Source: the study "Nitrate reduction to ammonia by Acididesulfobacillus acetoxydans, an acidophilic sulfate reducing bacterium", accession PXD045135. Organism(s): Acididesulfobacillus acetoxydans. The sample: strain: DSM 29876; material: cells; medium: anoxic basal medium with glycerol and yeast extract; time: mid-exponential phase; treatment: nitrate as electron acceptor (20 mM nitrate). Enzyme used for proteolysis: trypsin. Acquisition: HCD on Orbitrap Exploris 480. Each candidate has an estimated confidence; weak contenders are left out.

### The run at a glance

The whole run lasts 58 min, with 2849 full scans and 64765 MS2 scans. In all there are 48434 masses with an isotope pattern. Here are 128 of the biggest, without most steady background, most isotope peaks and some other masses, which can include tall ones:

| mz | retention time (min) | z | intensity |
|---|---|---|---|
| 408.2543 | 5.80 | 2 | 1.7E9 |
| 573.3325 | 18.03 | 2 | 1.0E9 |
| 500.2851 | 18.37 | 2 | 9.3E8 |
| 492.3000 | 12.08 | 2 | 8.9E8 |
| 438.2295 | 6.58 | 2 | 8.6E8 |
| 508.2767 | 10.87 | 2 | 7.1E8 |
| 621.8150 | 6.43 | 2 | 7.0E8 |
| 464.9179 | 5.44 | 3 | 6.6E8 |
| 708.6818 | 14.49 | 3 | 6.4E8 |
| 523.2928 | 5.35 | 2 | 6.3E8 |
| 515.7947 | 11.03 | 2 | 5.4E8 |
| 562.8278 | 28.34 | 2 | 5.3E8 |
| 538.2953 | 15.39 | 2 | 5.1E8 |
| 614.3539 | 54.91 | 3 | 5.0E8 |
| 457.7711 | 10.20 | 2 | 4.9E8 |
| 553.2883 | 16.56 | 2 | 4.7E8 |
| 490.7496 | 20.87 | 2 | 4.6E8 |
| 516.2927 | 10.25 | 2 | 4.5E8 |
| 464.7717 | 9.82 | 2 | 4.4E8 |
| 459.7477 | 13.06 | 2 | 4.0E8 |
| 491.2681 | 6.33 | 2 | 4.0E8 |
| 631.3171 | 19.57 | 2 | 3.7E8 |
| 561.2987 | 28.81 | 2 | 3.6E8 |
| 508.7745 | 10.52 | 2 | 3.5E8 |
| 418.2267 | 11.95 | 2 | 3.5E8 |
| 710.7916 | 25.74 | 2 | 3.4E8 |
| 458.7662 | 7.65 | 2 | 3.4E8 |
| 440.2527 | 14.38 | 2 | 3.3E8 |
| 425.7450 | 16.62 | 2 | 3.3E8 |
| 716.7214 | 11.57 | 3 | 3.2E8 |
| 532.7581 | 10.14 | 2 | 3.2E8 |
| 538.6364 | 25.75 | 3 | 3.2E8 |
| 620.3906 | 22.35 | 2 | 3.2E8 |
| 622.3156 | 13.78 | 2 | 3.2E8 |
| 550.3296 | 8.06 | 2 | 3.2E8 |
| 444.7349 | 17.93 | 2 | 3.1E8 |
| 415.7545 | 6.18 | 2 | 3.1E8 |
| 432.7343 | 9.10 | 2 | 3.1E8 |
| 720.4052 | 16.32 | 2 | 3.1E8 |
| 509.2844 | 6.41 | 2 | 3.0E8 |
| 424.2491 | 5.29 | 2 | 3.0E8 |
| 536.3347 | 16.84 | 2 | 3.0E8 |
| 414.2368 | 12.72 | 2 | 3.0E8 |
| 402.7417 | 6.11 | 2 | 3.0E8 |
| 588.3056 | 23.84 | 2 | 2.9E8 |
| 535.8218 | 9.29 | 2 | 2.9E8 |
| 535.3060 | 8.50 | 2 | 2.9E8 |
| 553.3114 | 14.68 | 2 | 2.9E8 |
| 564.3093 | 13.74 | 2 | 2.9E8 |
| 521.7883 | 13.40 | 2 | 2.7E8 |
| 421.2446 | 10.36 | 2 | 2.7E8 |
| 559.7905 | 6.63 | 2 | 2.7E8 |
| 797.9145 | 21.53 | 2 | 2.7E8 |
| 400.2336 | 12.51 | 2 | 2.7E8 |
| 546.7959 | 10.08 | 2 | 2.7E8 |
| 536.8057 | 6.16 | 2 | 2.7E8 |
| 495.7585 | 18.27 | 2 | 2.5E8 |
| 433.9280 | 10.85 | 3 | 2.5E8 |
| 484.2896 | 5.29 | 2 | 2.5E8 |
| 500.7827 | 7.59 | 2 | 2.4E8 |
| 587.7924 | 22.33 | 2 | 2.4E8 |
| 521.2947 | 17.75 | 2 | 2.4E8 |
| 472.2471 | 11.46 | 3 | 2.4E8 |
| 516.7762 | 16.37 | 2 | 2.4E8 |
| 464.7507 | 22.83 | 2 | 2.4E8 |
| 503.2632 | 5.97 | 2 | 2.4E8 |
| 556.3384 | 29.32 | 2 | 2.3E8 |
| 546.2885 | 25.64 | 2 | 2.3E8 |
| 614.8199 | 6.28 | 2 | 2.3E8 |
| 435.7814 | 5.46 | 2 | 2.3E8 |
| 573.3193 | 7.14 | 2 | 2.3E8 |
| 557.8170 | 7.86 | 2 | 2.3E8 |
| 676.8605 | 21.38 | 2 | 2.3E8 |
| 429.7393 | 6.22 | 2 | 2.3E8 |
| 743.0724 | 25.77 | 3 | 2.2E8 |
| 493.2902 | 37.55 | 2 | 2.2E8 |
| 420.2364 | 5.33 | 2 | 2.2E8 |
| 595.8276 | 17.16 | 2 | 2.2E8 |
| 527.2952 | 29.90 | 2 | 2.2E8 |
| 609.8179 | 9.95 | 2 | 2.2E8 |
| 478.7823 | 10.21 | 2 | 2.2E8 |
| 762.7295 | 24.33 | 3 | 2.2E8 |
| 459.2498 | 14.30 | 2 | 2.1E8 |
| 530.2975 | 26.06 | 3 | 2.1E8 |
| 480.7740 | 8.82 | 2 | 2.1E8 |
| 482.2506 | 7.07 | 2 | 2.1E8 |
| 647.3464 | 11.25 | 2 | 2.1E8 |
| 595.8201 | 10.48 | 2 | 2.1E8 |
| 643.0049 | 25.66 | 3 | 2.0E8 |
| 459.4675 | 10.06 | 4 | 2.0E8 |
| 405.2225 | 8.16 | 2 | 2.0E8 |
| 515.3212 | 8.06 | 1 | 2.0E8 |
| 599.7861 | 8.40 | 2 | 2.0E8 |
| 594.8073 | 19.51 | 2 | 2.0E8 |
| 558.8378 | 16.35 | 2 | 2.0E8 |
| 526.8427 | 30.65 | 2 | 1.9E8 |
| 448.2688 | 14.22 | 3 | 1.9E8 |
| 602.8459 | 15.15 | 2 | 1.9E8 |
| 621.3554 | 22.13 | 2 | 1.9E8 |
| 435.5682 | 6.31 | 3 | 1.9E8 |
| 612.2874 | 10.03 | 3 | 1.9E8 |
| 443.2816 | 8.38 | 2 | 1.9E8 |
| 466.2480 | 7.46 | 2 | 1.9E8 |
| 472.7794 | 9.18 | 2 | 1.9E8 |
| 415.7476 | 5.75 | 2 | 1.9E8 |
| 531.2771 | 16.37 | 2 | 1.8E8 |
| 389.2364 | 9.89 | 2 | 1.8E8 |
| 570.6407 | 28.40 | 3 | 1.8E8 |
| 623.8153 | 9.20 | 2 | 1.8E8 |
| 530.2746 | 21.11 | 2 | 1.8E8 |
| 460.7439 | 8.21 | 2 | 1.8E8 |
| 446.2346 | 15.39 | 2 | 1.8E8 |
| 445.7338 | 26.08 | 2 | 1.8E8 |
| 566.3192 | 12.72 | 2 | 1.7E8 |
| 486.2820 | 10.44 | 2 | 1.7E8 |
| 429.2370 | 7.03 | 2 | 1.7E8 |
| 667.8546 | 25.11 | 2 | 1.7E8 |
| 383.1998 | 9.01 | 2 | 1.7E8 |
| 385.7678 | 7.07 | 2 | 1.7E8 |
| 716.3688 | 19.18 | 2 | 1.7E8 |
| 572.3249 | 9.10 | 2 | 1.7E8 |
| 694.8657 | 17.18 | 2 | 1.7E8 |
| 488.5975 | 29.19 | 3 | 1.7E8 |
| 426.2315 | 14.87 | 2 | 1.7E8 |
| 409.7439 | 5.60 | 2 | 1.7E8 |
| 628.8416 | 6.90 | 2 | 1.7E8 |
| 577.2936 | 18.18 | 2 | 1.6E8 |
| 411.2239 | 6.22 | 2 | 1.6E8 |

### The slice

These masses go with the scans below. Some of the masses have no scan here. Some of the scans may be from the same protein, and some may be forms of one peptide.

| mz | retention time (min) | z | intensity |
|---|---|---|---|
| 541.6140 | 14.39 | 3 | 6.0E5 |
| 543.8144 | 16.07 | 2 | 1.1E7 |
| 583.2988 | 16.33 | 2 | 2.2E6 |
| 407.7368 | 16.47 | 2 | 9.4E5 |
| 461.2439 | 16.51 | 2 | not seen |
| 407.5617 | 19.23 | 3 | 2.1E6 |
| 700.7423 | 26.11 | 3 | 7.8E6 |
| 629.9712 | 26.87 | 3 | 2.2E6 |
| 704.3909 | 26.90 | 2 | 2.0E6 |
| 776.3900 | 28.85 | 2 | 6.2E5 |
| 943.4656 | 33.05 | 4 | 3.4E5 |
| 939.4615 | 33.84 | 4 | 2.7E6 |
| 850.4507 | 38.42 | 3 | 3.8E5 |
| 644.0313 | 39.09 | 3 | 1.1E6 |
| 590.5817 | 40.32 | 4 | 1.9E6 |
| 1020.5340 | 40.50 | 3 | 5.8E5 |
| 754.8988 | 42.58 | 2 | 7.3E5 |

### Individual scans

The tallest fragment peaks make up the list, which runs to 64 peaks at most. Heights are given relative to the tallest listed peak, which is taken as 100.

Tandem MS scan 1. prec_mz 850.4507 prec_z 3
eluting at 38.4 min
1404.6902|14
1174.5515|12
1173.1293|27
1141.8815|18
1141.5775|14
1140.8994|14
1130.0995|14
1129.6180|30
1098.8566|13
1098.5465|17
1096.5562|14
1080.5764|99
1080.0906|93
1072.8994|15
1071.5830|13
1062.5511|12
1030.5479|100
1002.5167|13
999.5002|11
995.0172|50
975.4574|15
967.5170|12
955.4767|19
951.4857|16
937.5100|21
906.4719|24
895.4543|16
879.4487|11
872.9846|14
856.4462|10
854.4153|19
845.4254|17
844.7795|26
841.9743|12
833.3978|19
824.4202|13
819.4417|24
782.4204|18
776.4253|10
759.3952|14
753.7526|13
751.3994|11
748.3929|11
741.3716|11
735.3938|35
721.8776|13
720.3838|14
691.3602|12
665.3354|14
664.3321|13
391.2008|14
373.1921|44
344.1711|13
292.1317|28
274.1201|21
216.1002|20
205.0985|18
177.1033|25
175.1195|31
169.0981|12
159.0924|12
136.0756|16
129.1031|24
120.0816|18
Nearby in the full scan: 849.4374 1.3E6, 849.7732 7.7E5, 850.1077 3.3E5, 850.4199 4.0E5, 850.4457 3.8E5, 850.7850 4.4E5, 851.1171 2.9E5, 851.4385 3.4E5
Interpreted peaks: y1 175.12, y8 819.44, y9 906.47, y16²⁺ 872.98, y17²⁺ 937.51, y18²⁺ 995.02, y19²⁺ 1030.55, y20²⁺ 1080.09, y21²⁺ 1129.62, y22²⁺ 1173.13, y22³⁺ 782.42, b2 205.10, b3 292.13, b4 391.20, y13-H2O²⁺ 665.34, y20-NH3²⁺ 1071.58, b3-H2O 274.12, b4-H2O 373.19, a2 177.10, precursor-NH3³⁺ 844.78, int(QS) 216.10, immonium F 120.08
Sequence: GFSVVADEIRKLAEQSSQSTAGIR - 0.90

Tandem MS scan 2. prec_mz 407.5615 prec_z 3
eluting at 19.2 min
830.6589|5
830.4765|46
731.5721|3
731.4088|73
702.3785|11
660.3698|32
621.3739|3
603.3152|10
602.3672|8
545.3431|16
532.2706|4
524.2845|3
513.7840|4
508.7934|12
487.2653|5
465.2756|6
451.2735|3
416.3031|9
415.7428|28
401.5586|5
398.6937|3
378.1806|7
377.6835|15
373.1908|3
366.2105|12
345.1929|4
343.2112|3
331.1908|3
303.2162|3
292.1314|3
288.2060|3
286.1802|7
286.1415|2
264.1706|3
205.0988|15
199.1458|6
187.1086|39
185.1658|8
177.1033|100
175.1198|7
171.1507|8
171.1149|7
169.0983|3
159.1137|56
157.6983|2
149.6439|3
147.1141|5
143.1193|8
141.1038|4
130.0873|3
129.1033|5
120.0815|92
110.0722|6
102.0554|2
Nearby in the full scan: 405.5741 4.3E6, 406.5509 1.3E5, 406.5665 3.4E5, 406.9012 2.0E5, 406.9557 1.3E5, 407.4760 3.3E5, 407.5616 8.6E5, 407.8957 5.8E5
Relative to scan 1, this peptide measures about 1328.67 Da lighter. The peaks in common include scan 1's b2 and b3. Moved by the same mass, divided by the ion's charge: scan 1's y19²⁺ to 366.21 (y6²⁺ here), y21²⁺ to 465.28 (y8²⁺ here), y22²⁺ to 508.79 (y9²⁺ here).
Interpreted peaks: y1 147.11, y2 303.22, y3 416.30, y4 545.34, y5 660.37, y6 731.41, y6²⁺ 366.21, y7 830.48, y7²⁺ 415.74, y8²⁺ 465.28, y9²⁺ 508.79, b2 205.10, b3 292.13, y1-H2O 129.10, y1-NH3 130.09, y4-H2O²⁺ 264.17, b4-H2O 373.19, a2 177.10, precursor-H2O³⁺ 401.56, int(VA-CO) 143.12, int(SV-CO) 159.11, int(SV-H2O) 169.10, int(VA) 171.11, int(VV-CO) 171.15, int(SV) 187.11, int(VV) 199.15, int(VAD) 286.14, int(SVV) 286.18, immonium E 102.06, immonium F 120.08
Sequence: GFSVVADEIRK - 0.99

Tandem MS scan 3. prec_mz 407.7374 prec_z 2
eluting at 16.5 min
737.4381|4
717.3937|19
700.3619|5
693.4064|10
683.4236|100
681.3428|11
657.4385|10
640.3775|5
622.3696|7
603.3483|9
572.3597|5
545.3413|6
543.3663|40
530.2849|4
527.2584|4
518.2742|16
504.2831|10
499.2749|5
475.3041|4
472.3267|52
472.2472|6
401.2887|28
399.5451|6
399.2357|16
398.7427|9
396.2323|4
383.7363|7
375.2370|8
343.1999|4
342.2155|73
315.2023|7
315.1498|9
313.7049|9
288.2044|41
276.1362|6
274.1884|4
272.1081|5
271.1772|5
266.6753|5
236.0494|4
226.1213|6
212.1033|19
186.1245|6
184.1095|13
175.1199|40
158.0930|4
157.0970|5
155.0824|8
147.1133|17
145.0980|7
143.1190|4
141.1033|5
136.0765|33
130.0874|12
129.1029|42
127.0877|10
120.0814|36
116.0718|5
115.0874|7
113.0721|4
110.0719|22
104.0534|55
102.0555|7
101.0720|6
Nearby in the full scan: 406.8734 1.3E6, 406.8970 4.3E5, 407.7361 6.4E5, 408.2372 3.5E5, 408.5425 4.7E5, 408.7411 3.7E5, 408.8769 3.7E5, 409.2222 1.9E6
Interpreted peaks: y1 175.12, y2 288.20, y3 401.29, y4 472.33, y5 543.37, y6²⁺ 313.70, y7 683.42, y7²⁺ 342.22, b3 272.11, y1-NH3 158.09, y2-NH3 271.18, int(T[Dehydrated]A-CO) 127.09, int(T[Dehydrated]A) 155.08, int(GT[Dehydrated]A) 212.10, int(T[Dehydrated]AA) 226.12, immonium M 104.05
Sequence: MGT[Dehydrated]AALLR - 0.90

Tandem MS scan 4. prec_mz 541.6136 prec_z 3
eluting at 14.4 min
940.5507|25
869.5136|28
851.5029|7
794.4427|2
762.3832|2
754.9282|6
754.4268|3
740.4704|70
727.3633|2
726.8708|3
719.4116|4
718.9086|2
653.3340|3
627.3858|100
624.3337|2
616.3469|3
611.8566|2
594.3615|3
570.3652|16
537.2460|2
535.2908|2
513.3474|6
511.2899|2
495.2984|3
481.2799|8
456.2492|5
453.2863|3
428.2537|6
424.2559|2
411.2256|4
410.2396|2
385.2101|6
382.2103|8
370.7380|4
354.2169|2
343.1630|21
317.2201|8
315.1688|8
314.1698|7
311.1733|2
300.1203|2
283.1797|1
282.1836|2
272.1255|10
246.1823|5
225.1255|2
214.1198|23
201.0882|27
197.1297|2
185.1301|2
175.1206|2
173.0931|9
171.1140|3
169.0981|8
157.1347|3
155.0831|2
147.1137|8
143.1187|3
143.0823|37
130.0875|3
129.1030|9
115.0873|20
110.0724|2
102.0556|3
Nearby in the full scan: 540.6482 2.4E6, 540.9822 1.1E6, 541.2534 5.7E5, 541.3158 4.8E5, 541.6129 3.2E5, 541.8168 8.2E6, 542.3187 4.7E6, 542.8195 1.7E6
Interpreted peaks: y1 147.11, y12²⁺ 653.33, y13²⁺ 726.87, y14²⁺ 762.38, b2 171.11, y1-H2O 129.10, y1-NH3 130.09, a2 143.12, immonium E 102.06
Sequence: VAFGENPKGVYGEQK - 0.90
Another precursor seems to contribute: AAAELGGPVAVK [z=2] - b2 143.08, b3 214.12, y2 246.18, y3 317.22, b4 343.16, b5 456.25, y6 570.37, y7 627.39, y8 740.47, y9 869.51, y10 940.55

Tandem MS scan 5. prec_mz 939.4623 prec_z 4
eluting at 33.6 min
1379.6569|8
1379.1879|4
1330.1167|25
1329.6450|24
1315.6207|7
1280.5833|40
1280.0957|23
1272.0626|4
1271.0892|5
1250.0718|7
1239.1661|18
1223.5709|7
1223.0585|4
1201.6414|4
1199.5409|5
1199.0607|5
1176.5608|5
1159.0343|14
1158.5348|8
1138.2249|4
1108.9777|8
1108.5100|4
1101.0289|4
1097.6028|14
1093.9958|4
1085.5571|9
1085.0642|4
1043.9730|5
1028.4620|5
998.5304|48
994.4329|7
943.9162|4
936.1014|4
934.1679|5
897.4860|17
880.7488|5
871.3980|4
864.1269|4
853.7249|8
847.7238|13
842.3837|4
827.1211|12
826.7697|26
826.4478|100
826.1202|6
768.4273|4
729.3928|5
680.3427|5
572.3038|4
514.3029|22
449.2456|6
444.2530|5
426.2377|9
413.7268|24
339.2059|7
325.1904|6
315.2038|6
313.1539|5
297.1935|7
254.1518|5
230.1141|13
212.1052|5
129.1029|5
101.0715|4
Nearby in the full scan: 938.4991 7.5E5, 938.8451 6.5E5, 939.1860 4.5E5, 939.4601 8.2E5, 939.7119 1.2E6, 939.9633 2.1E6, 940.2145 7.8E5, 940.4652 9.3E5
Interpreted peaks: y5 514.30, y7 729.39, y8 826.45, y8²⁺ 413.73, y9 897.49, y9²⁺ 449.25, y10 998.53, y11 1097.60, y32³⁺ 1138.22, b3 230.11, b5 444.25, b6 572.30, b21²⁺ 1101.03, b22²⁺ 1158.53, b23²⁺ 1223.06, b24²⁺ 1280.10, b24³⁺ 853.72, y1-H2O 129.10, b3-H2O 212.11, b4-H2O 325.19, b5-H2O 426.24, b8-H2O 768.43, b24-H2O²⁺ 1271.09, a2 101.07, int(PSQ) 313.15, b22²⁺ 13C 1159.03, b23²⁺ 13C 1223.57
Sequence: AGTLTQTLMGEAEHSADRLSMDENVVTAPSQPQAAK - 0.90

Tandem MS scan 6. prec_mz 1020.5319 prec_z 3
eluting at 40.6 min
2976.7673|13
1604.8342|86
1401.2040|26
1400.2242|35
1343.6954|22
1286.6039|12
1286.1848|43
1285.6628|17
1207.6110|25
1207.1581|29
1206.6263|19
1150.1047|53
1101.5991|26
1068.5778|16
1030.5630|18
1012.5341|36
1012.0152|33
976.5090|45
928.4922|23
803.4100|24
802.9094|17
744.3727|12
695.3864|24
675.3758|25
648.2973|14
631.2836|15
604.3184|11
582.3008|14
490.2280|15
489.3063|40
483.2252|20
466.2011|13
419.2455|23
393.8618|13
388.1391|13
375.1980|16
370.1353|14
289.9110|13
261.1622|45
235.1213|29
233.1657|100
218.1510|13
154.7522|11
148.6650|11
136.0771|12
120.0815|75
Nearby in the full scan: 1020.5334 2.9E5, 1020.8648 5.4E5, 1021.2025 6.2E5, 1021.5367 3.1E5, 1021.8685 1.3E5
Interpreted peaks: y2 218.15, y5 489.31, y6 604.32, y7 675.38, y10 1030.56, y11 1101.60, y15 1604.83, y15²⁺ 802.91, y18²⁺ 976.51, y19²⁺ 1012.02, y20²⁺ 1068.58, y21²⁺ 1150.10, y22²⁺ 1206.63, y24²⁺ 1285.66, y26²⁺ 1400.22, b2 261.16, b3 375.20, b4 490.23, b6 648.30, y10-H2O 1012.53, b6-NH3 631.28, b7-NH3 744.37, a2 233.17, int(PH) 235.12, int(IAPH) 419.25, immonium F 120.08, immonium Y 136.08, y15²⁺ 13C 803.41
Sequence: FLNDGTIYIAPHLPGWYAQQVADGTLAK - 0.99

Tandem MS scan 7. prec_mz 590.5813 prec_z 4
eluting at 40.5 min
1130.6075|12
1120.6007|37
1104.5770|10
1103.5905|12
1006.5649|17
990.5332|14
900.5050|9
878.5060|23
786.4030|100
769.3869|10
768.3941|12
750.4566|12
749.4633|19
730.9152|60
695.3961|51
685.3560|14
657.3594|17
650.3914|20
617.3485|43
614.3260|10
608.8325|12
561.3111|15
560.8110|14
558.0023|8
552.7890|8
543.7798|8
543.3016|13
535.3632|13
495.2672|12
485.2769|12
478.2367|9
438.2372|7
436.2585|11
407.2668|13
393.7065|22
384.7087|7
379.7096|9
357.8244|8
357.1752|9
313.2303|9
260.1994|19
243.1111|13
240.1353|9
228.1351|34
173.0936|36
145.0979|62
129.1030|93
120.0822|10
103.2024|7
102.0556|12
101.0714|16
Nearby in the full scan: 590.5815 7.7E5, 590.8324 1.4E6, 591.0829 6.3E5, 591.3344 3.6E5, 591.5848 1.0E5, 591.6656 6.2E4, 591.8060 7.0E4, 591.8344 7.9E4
Interpreted peaks: y2 260.20, y3 407.27, y4 535.36, y5 650.39, y6 749.46, y7 878.51, y8 1006.56, y9 1120.60, y9²⁺ 560.81, y10²⁺ 617.35, y12²⁺ 695.40, y13²⁺ 730.92, b2 173.09, b6 657.36, b7 786.40, b7²⁺ 393.71, y8-NH3²⁺ 495.27, y9-NH3 1103.59, y10-NH3²⁺ 608.83, b7-H2O 768.39, b7-NH3 769.39, a2 145.10, int(LN) 228.14, int(NQ) 243.11, int(EKLN) 485.28, immonium Q 101.07, immonium E 102.06, immonium F 120.08, y9²⁺ 13C 561.31
Sequence: TAEKLNELAGVLNQEVDKFKI - 0.99

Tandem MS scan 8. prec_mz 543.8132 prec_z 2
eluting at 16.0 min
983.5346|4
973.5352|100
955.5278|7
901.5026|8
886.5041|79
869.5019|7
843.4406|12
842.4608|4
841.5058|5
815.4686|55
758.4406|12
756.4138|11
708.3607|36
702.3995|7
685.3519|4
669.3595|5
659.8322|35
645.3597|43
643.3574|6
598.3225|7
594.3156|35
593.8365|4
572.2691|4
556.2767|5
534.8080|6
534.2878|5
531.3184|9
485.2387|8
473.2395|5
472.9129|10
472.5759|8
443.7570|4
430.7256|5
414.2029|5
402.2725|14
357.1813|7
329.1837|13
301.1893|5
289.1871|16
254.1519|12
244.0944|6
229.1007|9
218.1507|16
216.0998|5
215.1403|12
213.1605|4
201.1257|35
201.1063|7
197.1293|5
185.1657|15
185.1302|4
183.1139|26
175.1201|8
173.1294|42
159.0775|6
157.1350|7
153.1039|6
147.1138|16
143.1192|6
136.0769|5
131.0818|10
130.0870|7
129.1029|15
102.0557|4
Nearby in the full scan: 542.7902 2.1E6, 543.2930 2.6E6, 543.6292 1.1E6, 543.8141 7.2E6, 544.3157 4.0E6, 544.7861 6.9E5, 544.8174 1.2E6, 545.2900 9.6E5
Interpreted peaks: y1 147.11, y2 218.15, y3 289.19, y4 402.27, y5 531.32, y6 645.36, y7 758.44, y8 815.47, y9 886.50, y9²⁺ 443.76, y10 973.54, b2 201.13, b4 329.18, b7 685.35, y1-H2O 129.10, y1-NH3 130.09, y10-H2O 955.53, b2-H2O 183.11, b3-H2O 254.15, a2 173.13, a4 301.19, precursor-H2O²⁺ 534.81, int(SA-CO) 131.08, int(IA-CO) 157.14, int(SA) 159.08, int(IA) 185.13, int(SAG) 216.10, int(NE) 244.09, int(INE) 357.18, int(GINE) 414.20, immonium E 102.06
Sequence: ISAGINEIAAK - 0.99

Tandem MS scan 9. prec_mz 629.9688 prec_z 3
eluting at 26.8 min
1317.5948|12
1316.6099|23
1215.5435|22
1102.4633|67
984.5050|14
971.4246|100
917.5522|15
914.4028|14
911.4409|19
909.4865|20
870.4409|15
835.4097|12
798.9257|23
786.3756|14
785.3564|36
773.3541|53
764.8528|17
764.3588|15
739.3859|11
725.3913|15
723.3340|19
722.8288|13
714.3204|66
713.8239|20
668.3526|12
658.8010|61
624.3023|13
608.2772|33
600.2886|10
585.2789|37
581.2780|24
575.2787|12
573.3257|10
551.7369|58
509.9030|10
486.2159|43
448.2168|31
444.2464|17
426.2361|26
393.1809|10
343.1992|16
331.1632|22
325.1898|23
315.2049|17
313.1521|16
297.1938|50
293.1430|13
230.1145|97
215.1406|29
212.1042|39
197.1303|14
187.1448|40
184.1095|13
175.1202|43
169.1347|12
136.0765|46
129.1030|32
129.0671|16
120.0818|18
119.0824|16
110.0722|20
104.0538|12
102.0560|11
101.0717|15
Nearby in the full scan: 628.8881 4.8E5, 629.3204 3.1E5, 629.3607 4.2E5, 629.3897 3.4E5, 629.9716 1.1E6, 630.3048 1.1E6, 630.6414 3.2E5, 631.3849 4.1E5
Interpreted peaks: y1 175.12, y4 448.22, y5 585.28, y5²⁺ 293.14, y6 714.32, y7 785.36, y7²⁺ 393.18, y8 914.40, y9 971.42, y9²⁺ 486.22, y10 1102.46, y10²⁺ 551.74, y11 1215.54, y11²⁺ 608.28, y12 1316.61, y12²⁺ 658.80, y13²⁺ 722.83, y14²⁺ 773.35, b2 129.07, b3 230.11, b4 343.20, b5 444.25, b15²⁺ 764.36, y13-H2O²⁺ 713.82, y14-NH3²⁺ 764.85, b3-H2O 212.10, b4-H2O 325.19, b5-H2O 426.24, a2 101.07, a4 315.20, precursor-NH3³⁺ 624.30, int(TL-CO) 187.14, int(TL-H2O) 197.13, int(TL) 215.14, int(TQT-H2O) 313.15, int(TQT) 331.16, immonium E 102.06, immonium M 104.05, immonium H 110.07, y13²⁺ 13C 723.33
Sequence: AGTLTQTLMGEAEHSADR - 0.99

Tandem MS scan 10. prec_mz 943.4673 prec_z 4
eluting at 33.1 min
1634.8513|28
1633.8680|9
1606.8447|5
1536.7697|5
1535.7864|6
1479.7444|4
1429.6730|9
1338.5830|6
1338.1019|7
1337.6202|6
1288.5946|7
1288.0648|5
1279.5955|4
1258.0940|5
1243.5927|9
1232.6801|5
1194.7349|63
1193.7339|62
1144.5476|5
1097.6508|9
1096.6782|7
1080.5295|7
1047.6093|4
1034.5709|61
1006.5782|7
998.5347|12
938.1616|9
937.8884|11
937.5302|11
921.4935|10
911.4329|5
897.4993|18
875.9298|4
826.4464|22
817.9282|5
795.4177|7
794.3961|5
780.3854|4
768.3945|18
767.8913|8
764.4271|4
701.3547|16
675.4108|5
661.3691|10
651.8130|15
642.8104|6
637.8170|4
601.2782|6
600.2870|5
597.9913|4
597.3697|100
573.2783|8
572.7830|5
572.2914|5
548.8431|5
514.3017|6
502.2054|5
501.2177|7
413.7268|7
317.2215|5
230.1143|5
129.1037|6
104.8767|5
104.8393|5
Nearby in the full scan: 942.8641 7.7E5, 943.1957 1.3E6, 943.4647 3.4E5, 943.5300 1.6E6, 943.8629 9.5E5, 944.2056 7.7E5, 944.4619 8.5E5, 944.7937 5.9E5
Interpreted peaks: y5 514.30, y8 826.45, y8²⁺ 413.73, y10 998.53, b3 230.11, b24²⁺ 1288.06, b25²⁺ 1337.62, y1-H2O 129.10, y15-H2O 1536.77
Sequence: AGTLTQTLM[Oxidation]GEAEHSADRLSMDENVVTAPSQPQAAK - 0.30; AGTLTQTLMGEAEHSADRLSM[Oxidation]DENVVTAPSQPQAAK - 0.25
Positional isomers that this scan does not fully resolve.
Another precursor seems to contribute: YVRLEPYIPTMNGVPPLKAQEIGLK [z=3] - y3 317.22, b5 661.37, b7 921.49, b8 1034.57, y10 1096.68, y11 1193.73, b10 1232.68

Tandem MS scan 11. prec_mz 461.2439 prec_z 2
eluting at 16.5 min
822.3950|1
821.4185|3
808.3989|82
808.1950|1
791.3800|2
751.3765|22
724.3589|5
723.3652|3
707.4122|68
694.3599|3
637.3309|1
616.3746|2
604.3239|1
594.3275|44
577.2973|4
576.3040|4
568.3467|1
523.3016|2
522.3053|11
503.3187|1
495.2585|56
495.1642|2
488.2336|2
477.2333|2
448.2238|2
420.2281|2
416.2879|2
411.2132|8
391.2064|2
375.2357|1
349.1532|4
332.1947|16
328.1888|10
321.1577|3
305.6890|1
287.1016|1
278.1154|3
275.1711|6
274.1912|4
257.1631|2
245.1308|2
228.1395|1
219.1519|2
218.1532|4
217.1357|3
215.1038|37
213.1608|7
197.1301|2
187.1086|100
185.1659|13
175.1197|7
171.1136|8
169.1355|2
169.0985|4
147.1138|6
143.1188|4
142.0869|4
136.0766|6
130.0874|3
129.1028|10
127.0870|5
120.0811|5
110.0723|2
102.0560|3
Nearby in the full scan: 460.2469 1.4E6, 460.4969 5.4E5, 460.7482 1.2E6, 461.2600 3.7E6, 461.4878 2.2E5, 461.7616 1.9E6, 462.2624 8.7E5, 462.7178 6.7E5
Interpreted peaks: y1 175.12, y2 274.19, y3 375.24, y4 522.31, y5 637.33, y6 694.36, y7 751.38, y8 808.40, b2 171.11, y2-NH3 257.16, a2 143.12, int(GGGD) 287.10, immonium F 120.08
Sequence: IGGGDFTVR - 0.99
Another precursor seems to contribute: DVLVYGGAK [z=2] - y1 147.11, b2 215.10, y3 275.17, b3 328.19, y4 332.19, y5 495.26, y6 594.33, y7 707.41

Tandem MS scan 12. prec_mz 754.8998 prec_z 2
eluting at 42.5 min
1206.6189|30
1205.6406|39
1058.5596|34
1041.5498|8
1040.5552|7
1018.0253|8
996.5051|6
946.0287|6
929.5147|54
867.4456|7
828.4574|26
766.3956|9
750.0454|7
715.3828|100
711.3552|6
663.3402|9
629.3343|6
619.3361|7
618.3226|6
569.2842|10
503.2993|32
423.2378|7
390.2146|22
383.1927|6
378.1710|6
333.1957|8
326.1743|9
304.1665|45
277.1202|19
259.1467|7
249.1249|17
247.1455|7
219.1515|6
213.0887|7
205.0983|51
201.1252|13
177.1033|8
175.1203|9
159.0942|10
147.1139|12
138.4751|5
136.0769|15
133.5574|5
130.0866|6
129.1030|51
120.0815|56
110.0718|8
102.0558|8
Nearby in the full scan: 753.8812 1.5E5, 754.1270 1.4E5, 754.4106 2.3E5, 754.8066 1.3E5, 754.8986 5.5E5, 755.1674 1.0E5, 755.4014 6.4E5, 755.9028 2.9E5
Interpreted peaks: y1 147.11, y2 333.20, y3 390.21, y4 503.30, y5 618.32, y6 715.38, y7 828.46, y8 929.51, y9 1058.56, y10 1205.64, b2 205.10, b3 304.17, y1-H2O 129.10, y1-NH3 130.09, y9-H2O 1040.56, y9-NH3 1041.55, a2 177.10, int(PD) 213.09, int(VF-CO) 219.15, int(VF) 247.15, int(FE-CO) 249.12, int(FE) 277.12, int(LPD) 326.17, int(FET) 378.17, int(PDIG) 383.19, immonium E 102.06, immonium F 120.08, immonium W 159.09
Sequence: FGVFETLPDIGWK - 0.99

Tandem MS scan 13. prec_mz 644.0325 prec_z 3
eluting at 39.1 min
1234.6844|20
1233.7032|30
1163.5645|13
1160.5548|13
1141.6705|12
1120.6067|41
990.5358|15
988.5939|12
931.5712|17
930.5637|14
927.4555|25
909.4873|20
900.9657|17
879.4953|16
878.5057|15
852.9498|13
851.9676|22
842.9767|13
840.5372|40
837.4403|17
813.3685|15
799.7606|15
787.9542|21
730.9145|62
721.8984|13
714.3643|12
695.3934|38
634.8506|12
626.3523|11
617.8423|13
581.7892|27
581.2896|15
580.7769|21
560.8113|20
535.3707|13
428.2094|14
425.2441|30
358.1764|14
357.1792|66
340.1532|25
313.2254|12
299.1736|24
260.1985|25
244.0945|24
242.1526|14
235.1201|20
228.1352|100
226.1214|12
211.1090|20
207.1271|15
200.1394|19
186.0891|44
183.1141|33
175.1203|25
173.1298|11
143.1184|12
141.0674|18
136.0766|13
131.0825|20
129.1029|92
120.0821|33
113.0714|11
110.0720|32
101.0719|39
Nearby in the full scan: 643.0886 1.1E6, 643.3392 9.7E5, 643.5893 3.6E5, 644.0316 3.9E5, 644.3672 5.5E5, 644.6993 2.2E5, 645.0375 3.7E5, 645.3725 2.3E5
Against scan 7, this peptide measures about 429.22 Da lighter. The peaks in common include that scan's y2, y4, y7, y9, y9²⁺, y12²⁺ and y13²⁺. Shifted by that mass: scan 7's b6 to 228.14 (b2 here), b7 to 357.18 (b3 here).
Interpreted peaks: y2 260.20, y4 535.37, y7 878.51, y9 1120.61, y9²⁺ 560.81, y10 1233.70, y12²⁺ 695.39, y13²⁺ 730.91, y15²⁺ 851.97, b2 228.14, b3 357.18, y13-H2O²⁺ 721.90, y15-H2O²⁺ 842.98, b2-NH3 211.11, b3-NH3 340.15, b6-NH3 581.29, a2 200.14, int(LAG) 242.15, immonium Q 101.07, immonium F 120.08
Sequence: LNELAGVLNQEVDKFKI - 0.99

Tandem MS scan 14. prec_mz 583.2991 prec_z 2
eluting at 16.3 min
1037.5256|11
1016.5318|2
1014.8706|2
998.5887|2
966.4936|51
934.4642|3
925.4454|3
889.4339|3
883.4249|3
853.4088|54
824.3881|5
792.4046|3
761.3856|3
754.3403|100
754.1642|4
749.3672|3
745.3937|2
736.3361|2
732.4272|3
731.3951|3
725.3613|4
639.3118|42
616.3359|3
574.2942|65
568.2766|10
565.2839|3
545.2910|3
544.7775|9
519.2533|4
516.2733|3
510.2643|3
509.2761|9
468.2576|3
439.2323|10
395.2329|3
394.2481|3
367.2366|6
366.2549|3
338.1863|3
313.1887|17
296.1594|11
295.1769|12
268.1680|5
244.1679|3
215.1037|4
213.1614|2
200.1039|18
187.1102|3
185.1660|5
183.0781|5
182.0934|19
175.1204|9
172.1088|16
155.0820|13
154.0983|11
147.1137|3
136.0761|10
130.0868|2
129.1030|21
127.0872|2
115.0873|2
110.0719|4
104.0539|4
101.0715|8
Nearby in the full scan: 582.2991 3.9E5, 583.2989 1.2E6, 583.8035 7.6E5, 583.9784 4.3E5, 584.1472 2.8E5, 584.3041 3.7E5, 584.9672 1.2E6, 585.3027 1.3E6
Interpreted peaks: y1 175.12, y2 338.19, y3 439.23, y4 568.28, y5 639.31, y6 754.34, y7 853.41, y8 966.49, y9 1037.53, b2 200.10, b3 313.19, y6-H2O 736.34, b2-H2O 182.09, b2-NH3 183.08, b3-H2O 295.18, b3-NH3 296.16, b4-H2O 394.25, b4-NH3 395.23, b5-H2O 509.28, a1 101.07, a2 172.11, precursor-H2O²⁺ 574.29, int(LV-CO) 185.17, int(VD-CO) 187.11, int(LV) 213.16, int(VD) 215.10, immonium Y 136.08
Sequence: QALVDAETYR - 0.99

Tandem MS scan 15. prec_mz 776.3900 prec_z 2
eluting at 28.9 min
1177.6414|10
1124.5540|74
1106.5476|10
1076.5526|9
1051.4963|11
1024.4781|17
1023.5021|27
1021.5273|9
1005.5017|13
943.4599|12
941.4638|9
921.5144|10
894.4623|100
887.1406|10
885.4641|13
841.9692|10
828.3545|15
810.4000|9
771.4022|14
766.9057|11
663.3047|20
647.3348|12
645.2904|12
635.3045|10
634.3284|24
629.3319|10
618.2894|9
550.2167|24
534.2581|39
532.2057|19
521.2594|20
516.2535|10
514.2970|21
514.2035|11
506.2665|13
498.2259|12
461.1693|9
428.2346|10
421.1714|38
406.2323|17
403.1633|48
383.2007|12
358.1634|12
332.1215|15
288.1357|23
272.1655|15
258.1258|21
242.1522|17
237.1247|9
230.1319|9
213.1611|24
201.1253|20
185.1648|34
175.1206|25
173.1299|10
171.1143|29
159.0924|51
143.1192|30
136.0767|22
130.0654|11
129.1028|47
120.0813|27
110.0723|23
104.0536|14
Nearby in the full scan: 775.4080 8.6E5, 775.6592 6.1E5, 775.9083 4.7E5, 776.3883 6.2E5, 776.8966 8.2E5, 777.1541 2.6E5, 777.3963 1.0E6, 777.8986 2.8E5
Interpreted peaks: y4 406.23, y5 521.26, y8 894.46, y9 1023.50, y10 1124.55, b2 171.11, b3 242.15, b4 428.23, y1-H2O 129.10, y9-H2O 1005.50, y10-H2O 1106.55, a2 143.12, immonium Y 136.08, immonium W 159.09
Sequence: GIAWTEPYIDTGTK - 0.99

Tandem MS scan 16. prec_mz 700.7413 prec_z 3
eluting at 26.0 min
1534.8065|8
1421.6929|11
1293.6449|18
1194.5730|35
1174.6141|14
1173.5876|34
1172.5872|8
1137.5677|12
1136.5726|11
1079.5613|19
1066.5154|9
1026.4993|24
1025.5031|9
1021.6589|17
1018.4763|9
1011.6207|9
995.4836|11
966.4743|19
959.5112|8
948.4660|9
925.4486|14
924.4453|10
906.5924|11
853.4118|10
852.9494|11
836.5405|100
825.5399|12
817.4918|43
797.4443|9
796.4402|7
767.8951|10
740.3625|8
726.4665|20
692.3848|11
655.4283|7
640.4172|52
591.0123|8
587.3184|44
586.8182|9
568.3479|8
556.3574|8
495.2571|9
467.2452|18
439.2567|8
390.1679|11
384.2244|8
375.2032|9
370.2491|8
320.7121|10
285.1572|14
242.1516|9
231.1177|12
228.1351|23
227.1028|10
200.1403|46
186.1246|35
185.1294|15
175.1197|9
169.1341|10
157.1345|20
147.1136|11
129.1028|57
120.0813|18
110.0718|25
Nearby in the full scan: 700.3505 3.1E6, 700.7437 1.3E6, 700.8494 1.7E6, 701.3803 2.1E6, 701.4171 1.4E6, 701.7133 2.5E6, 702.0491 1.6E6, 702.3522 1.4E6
Interpreted peaks: y1 175.12, y6 640.42, y6²⁺ 320.71, y7²⁺ 370.25, y8 836.54, y10 1021.66, y16²⁺ 817.49, y17³⁺ 591.01, b2 231.12, b4 467.25, b9 966.47, b10 1079.56, b11 1136.57, b9-H2O 948.47, immonium H 110.07, b11 13C 1137.57
Sequence: VMVHPDSSLIGKPVPIAALR - 0.90
Another precursor seems to contribute: LAGGVAVIQVGAATETEMKEK [z=3] - y1 147.11, b2 185.13, b3 242.15, b7 568.35, y9 1066.52, y11 1194.57, y12 1293.64, y13 1421.69

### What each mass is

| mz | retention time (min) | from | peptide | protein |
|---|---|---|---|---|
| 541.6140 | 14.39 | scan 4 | VAFGENPKGVYGEQK | Amidohydrolase (A0A8S0WMQ7) |
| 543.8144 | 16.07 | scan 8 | ISAGINEIAAK | Methyl-accepting chemotaxis protein (MCP) signalling domain (A0A8S0WM98) |
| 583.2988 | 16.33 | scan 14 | QALVDAETYR | Amidohydrolase (A0A8S0WMQ7) |
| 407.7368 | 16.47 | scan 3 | MGT[Dehydrated]AALLR | Amidohydrolase (A0A8S0WMQ7) |
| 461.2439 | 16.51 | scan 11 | IGGGDFTVR | Methyl-accepting chemotaxis protein (MCP) signalling domain (A0A8S0WM98) |
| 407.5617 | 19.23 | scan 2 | GFSVVADEIRK | Methyl-accepting chemotaxis protein (MCP) signalling domain (A0A8S0WM98) |
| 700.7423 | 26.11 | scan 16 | VMVHPDSSLIGKPVPIAALR | Methyl-accepting chemotaxis protein (MCP) signalling domain (A0A8S0WM98) |
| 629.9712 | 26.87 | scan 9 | AGTLTQTLMGEAEHSADR | Methyl-accepting chemotaxis protein (MCP) signalling domain (A0A8S0WM98) |
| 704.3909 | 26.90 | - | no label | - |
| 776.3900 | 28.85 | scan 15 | GIAWTEPYIDTGTK | Methyl-accepting chemotaxis protein (MCP) signalling domain (A0A8S0WM98) |
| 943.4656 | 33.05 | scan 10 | AGTLTQTLM[Oxidation]GEAEHSADRLSMDENVVTAPSQPQAAK (only a guess) | Methyl-accepting chemotaxis protein (MCP) signalling domain (A0A8S0WM98), if the peptide is right |
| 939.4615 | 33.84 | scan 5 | AGTLTQTLMGEAEHSADRLSMDENVVTAPSQPQAAK | Methyl-accepting chemotaxis protein (MCP) signalling domain (A0A8S0WM98) |
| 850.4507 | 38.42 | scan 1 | GFSVVADEIRKLAEQSSQSTAGIR | Methyl-accepting chemotaxis protein (MCP) signalling domain (A0A8S0WM98) |
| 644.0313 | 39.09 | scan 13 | LNELAGVLNQEVDKFKI | Methyl-accepting chemotaxis protein (MCP) signalling domain (A0A8S0WM98) |
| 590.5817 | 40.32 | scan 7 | TAEKLNELAGVLNQEVDKFKI | Methyl-accepting chemotaxis protein (MCP) signalling domain (A0A8S0WM98) |
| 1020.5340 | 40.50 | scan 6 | FLNDGTIYIAPHLPGWYAQQVADGTLAK | Bacterial extracellular solute-binding protein (A0A8S0X0J7) |
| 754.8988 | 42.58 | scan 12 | FGVFETLPDIGWK | Methyl-accepting chemotaxis protein (MCP) signalling domain (A0A8S0WM98) |

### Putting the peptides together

- Scans 1, 2, 5, 7, 8, 9, 11, 12, 13, 15 and 16: 11 peptides of Methyl-accepting chemotaxis protein (MCP) signalling domain (DEACI_1067, A0A8S0WM98). These scans cover residues 52-87, 142-155, 210-229, 250-262, 319-327, 510-533, 574-584 and 640-660 of its 660 residues. Scan 10 may belong here too.
- Scans 3, 4 and 14: 3 peptides of Amidohydrolase (DEACI_0623, A0A8S0WMQ7). These scans cover residues 155-169 and 176-193 of its 399 residues.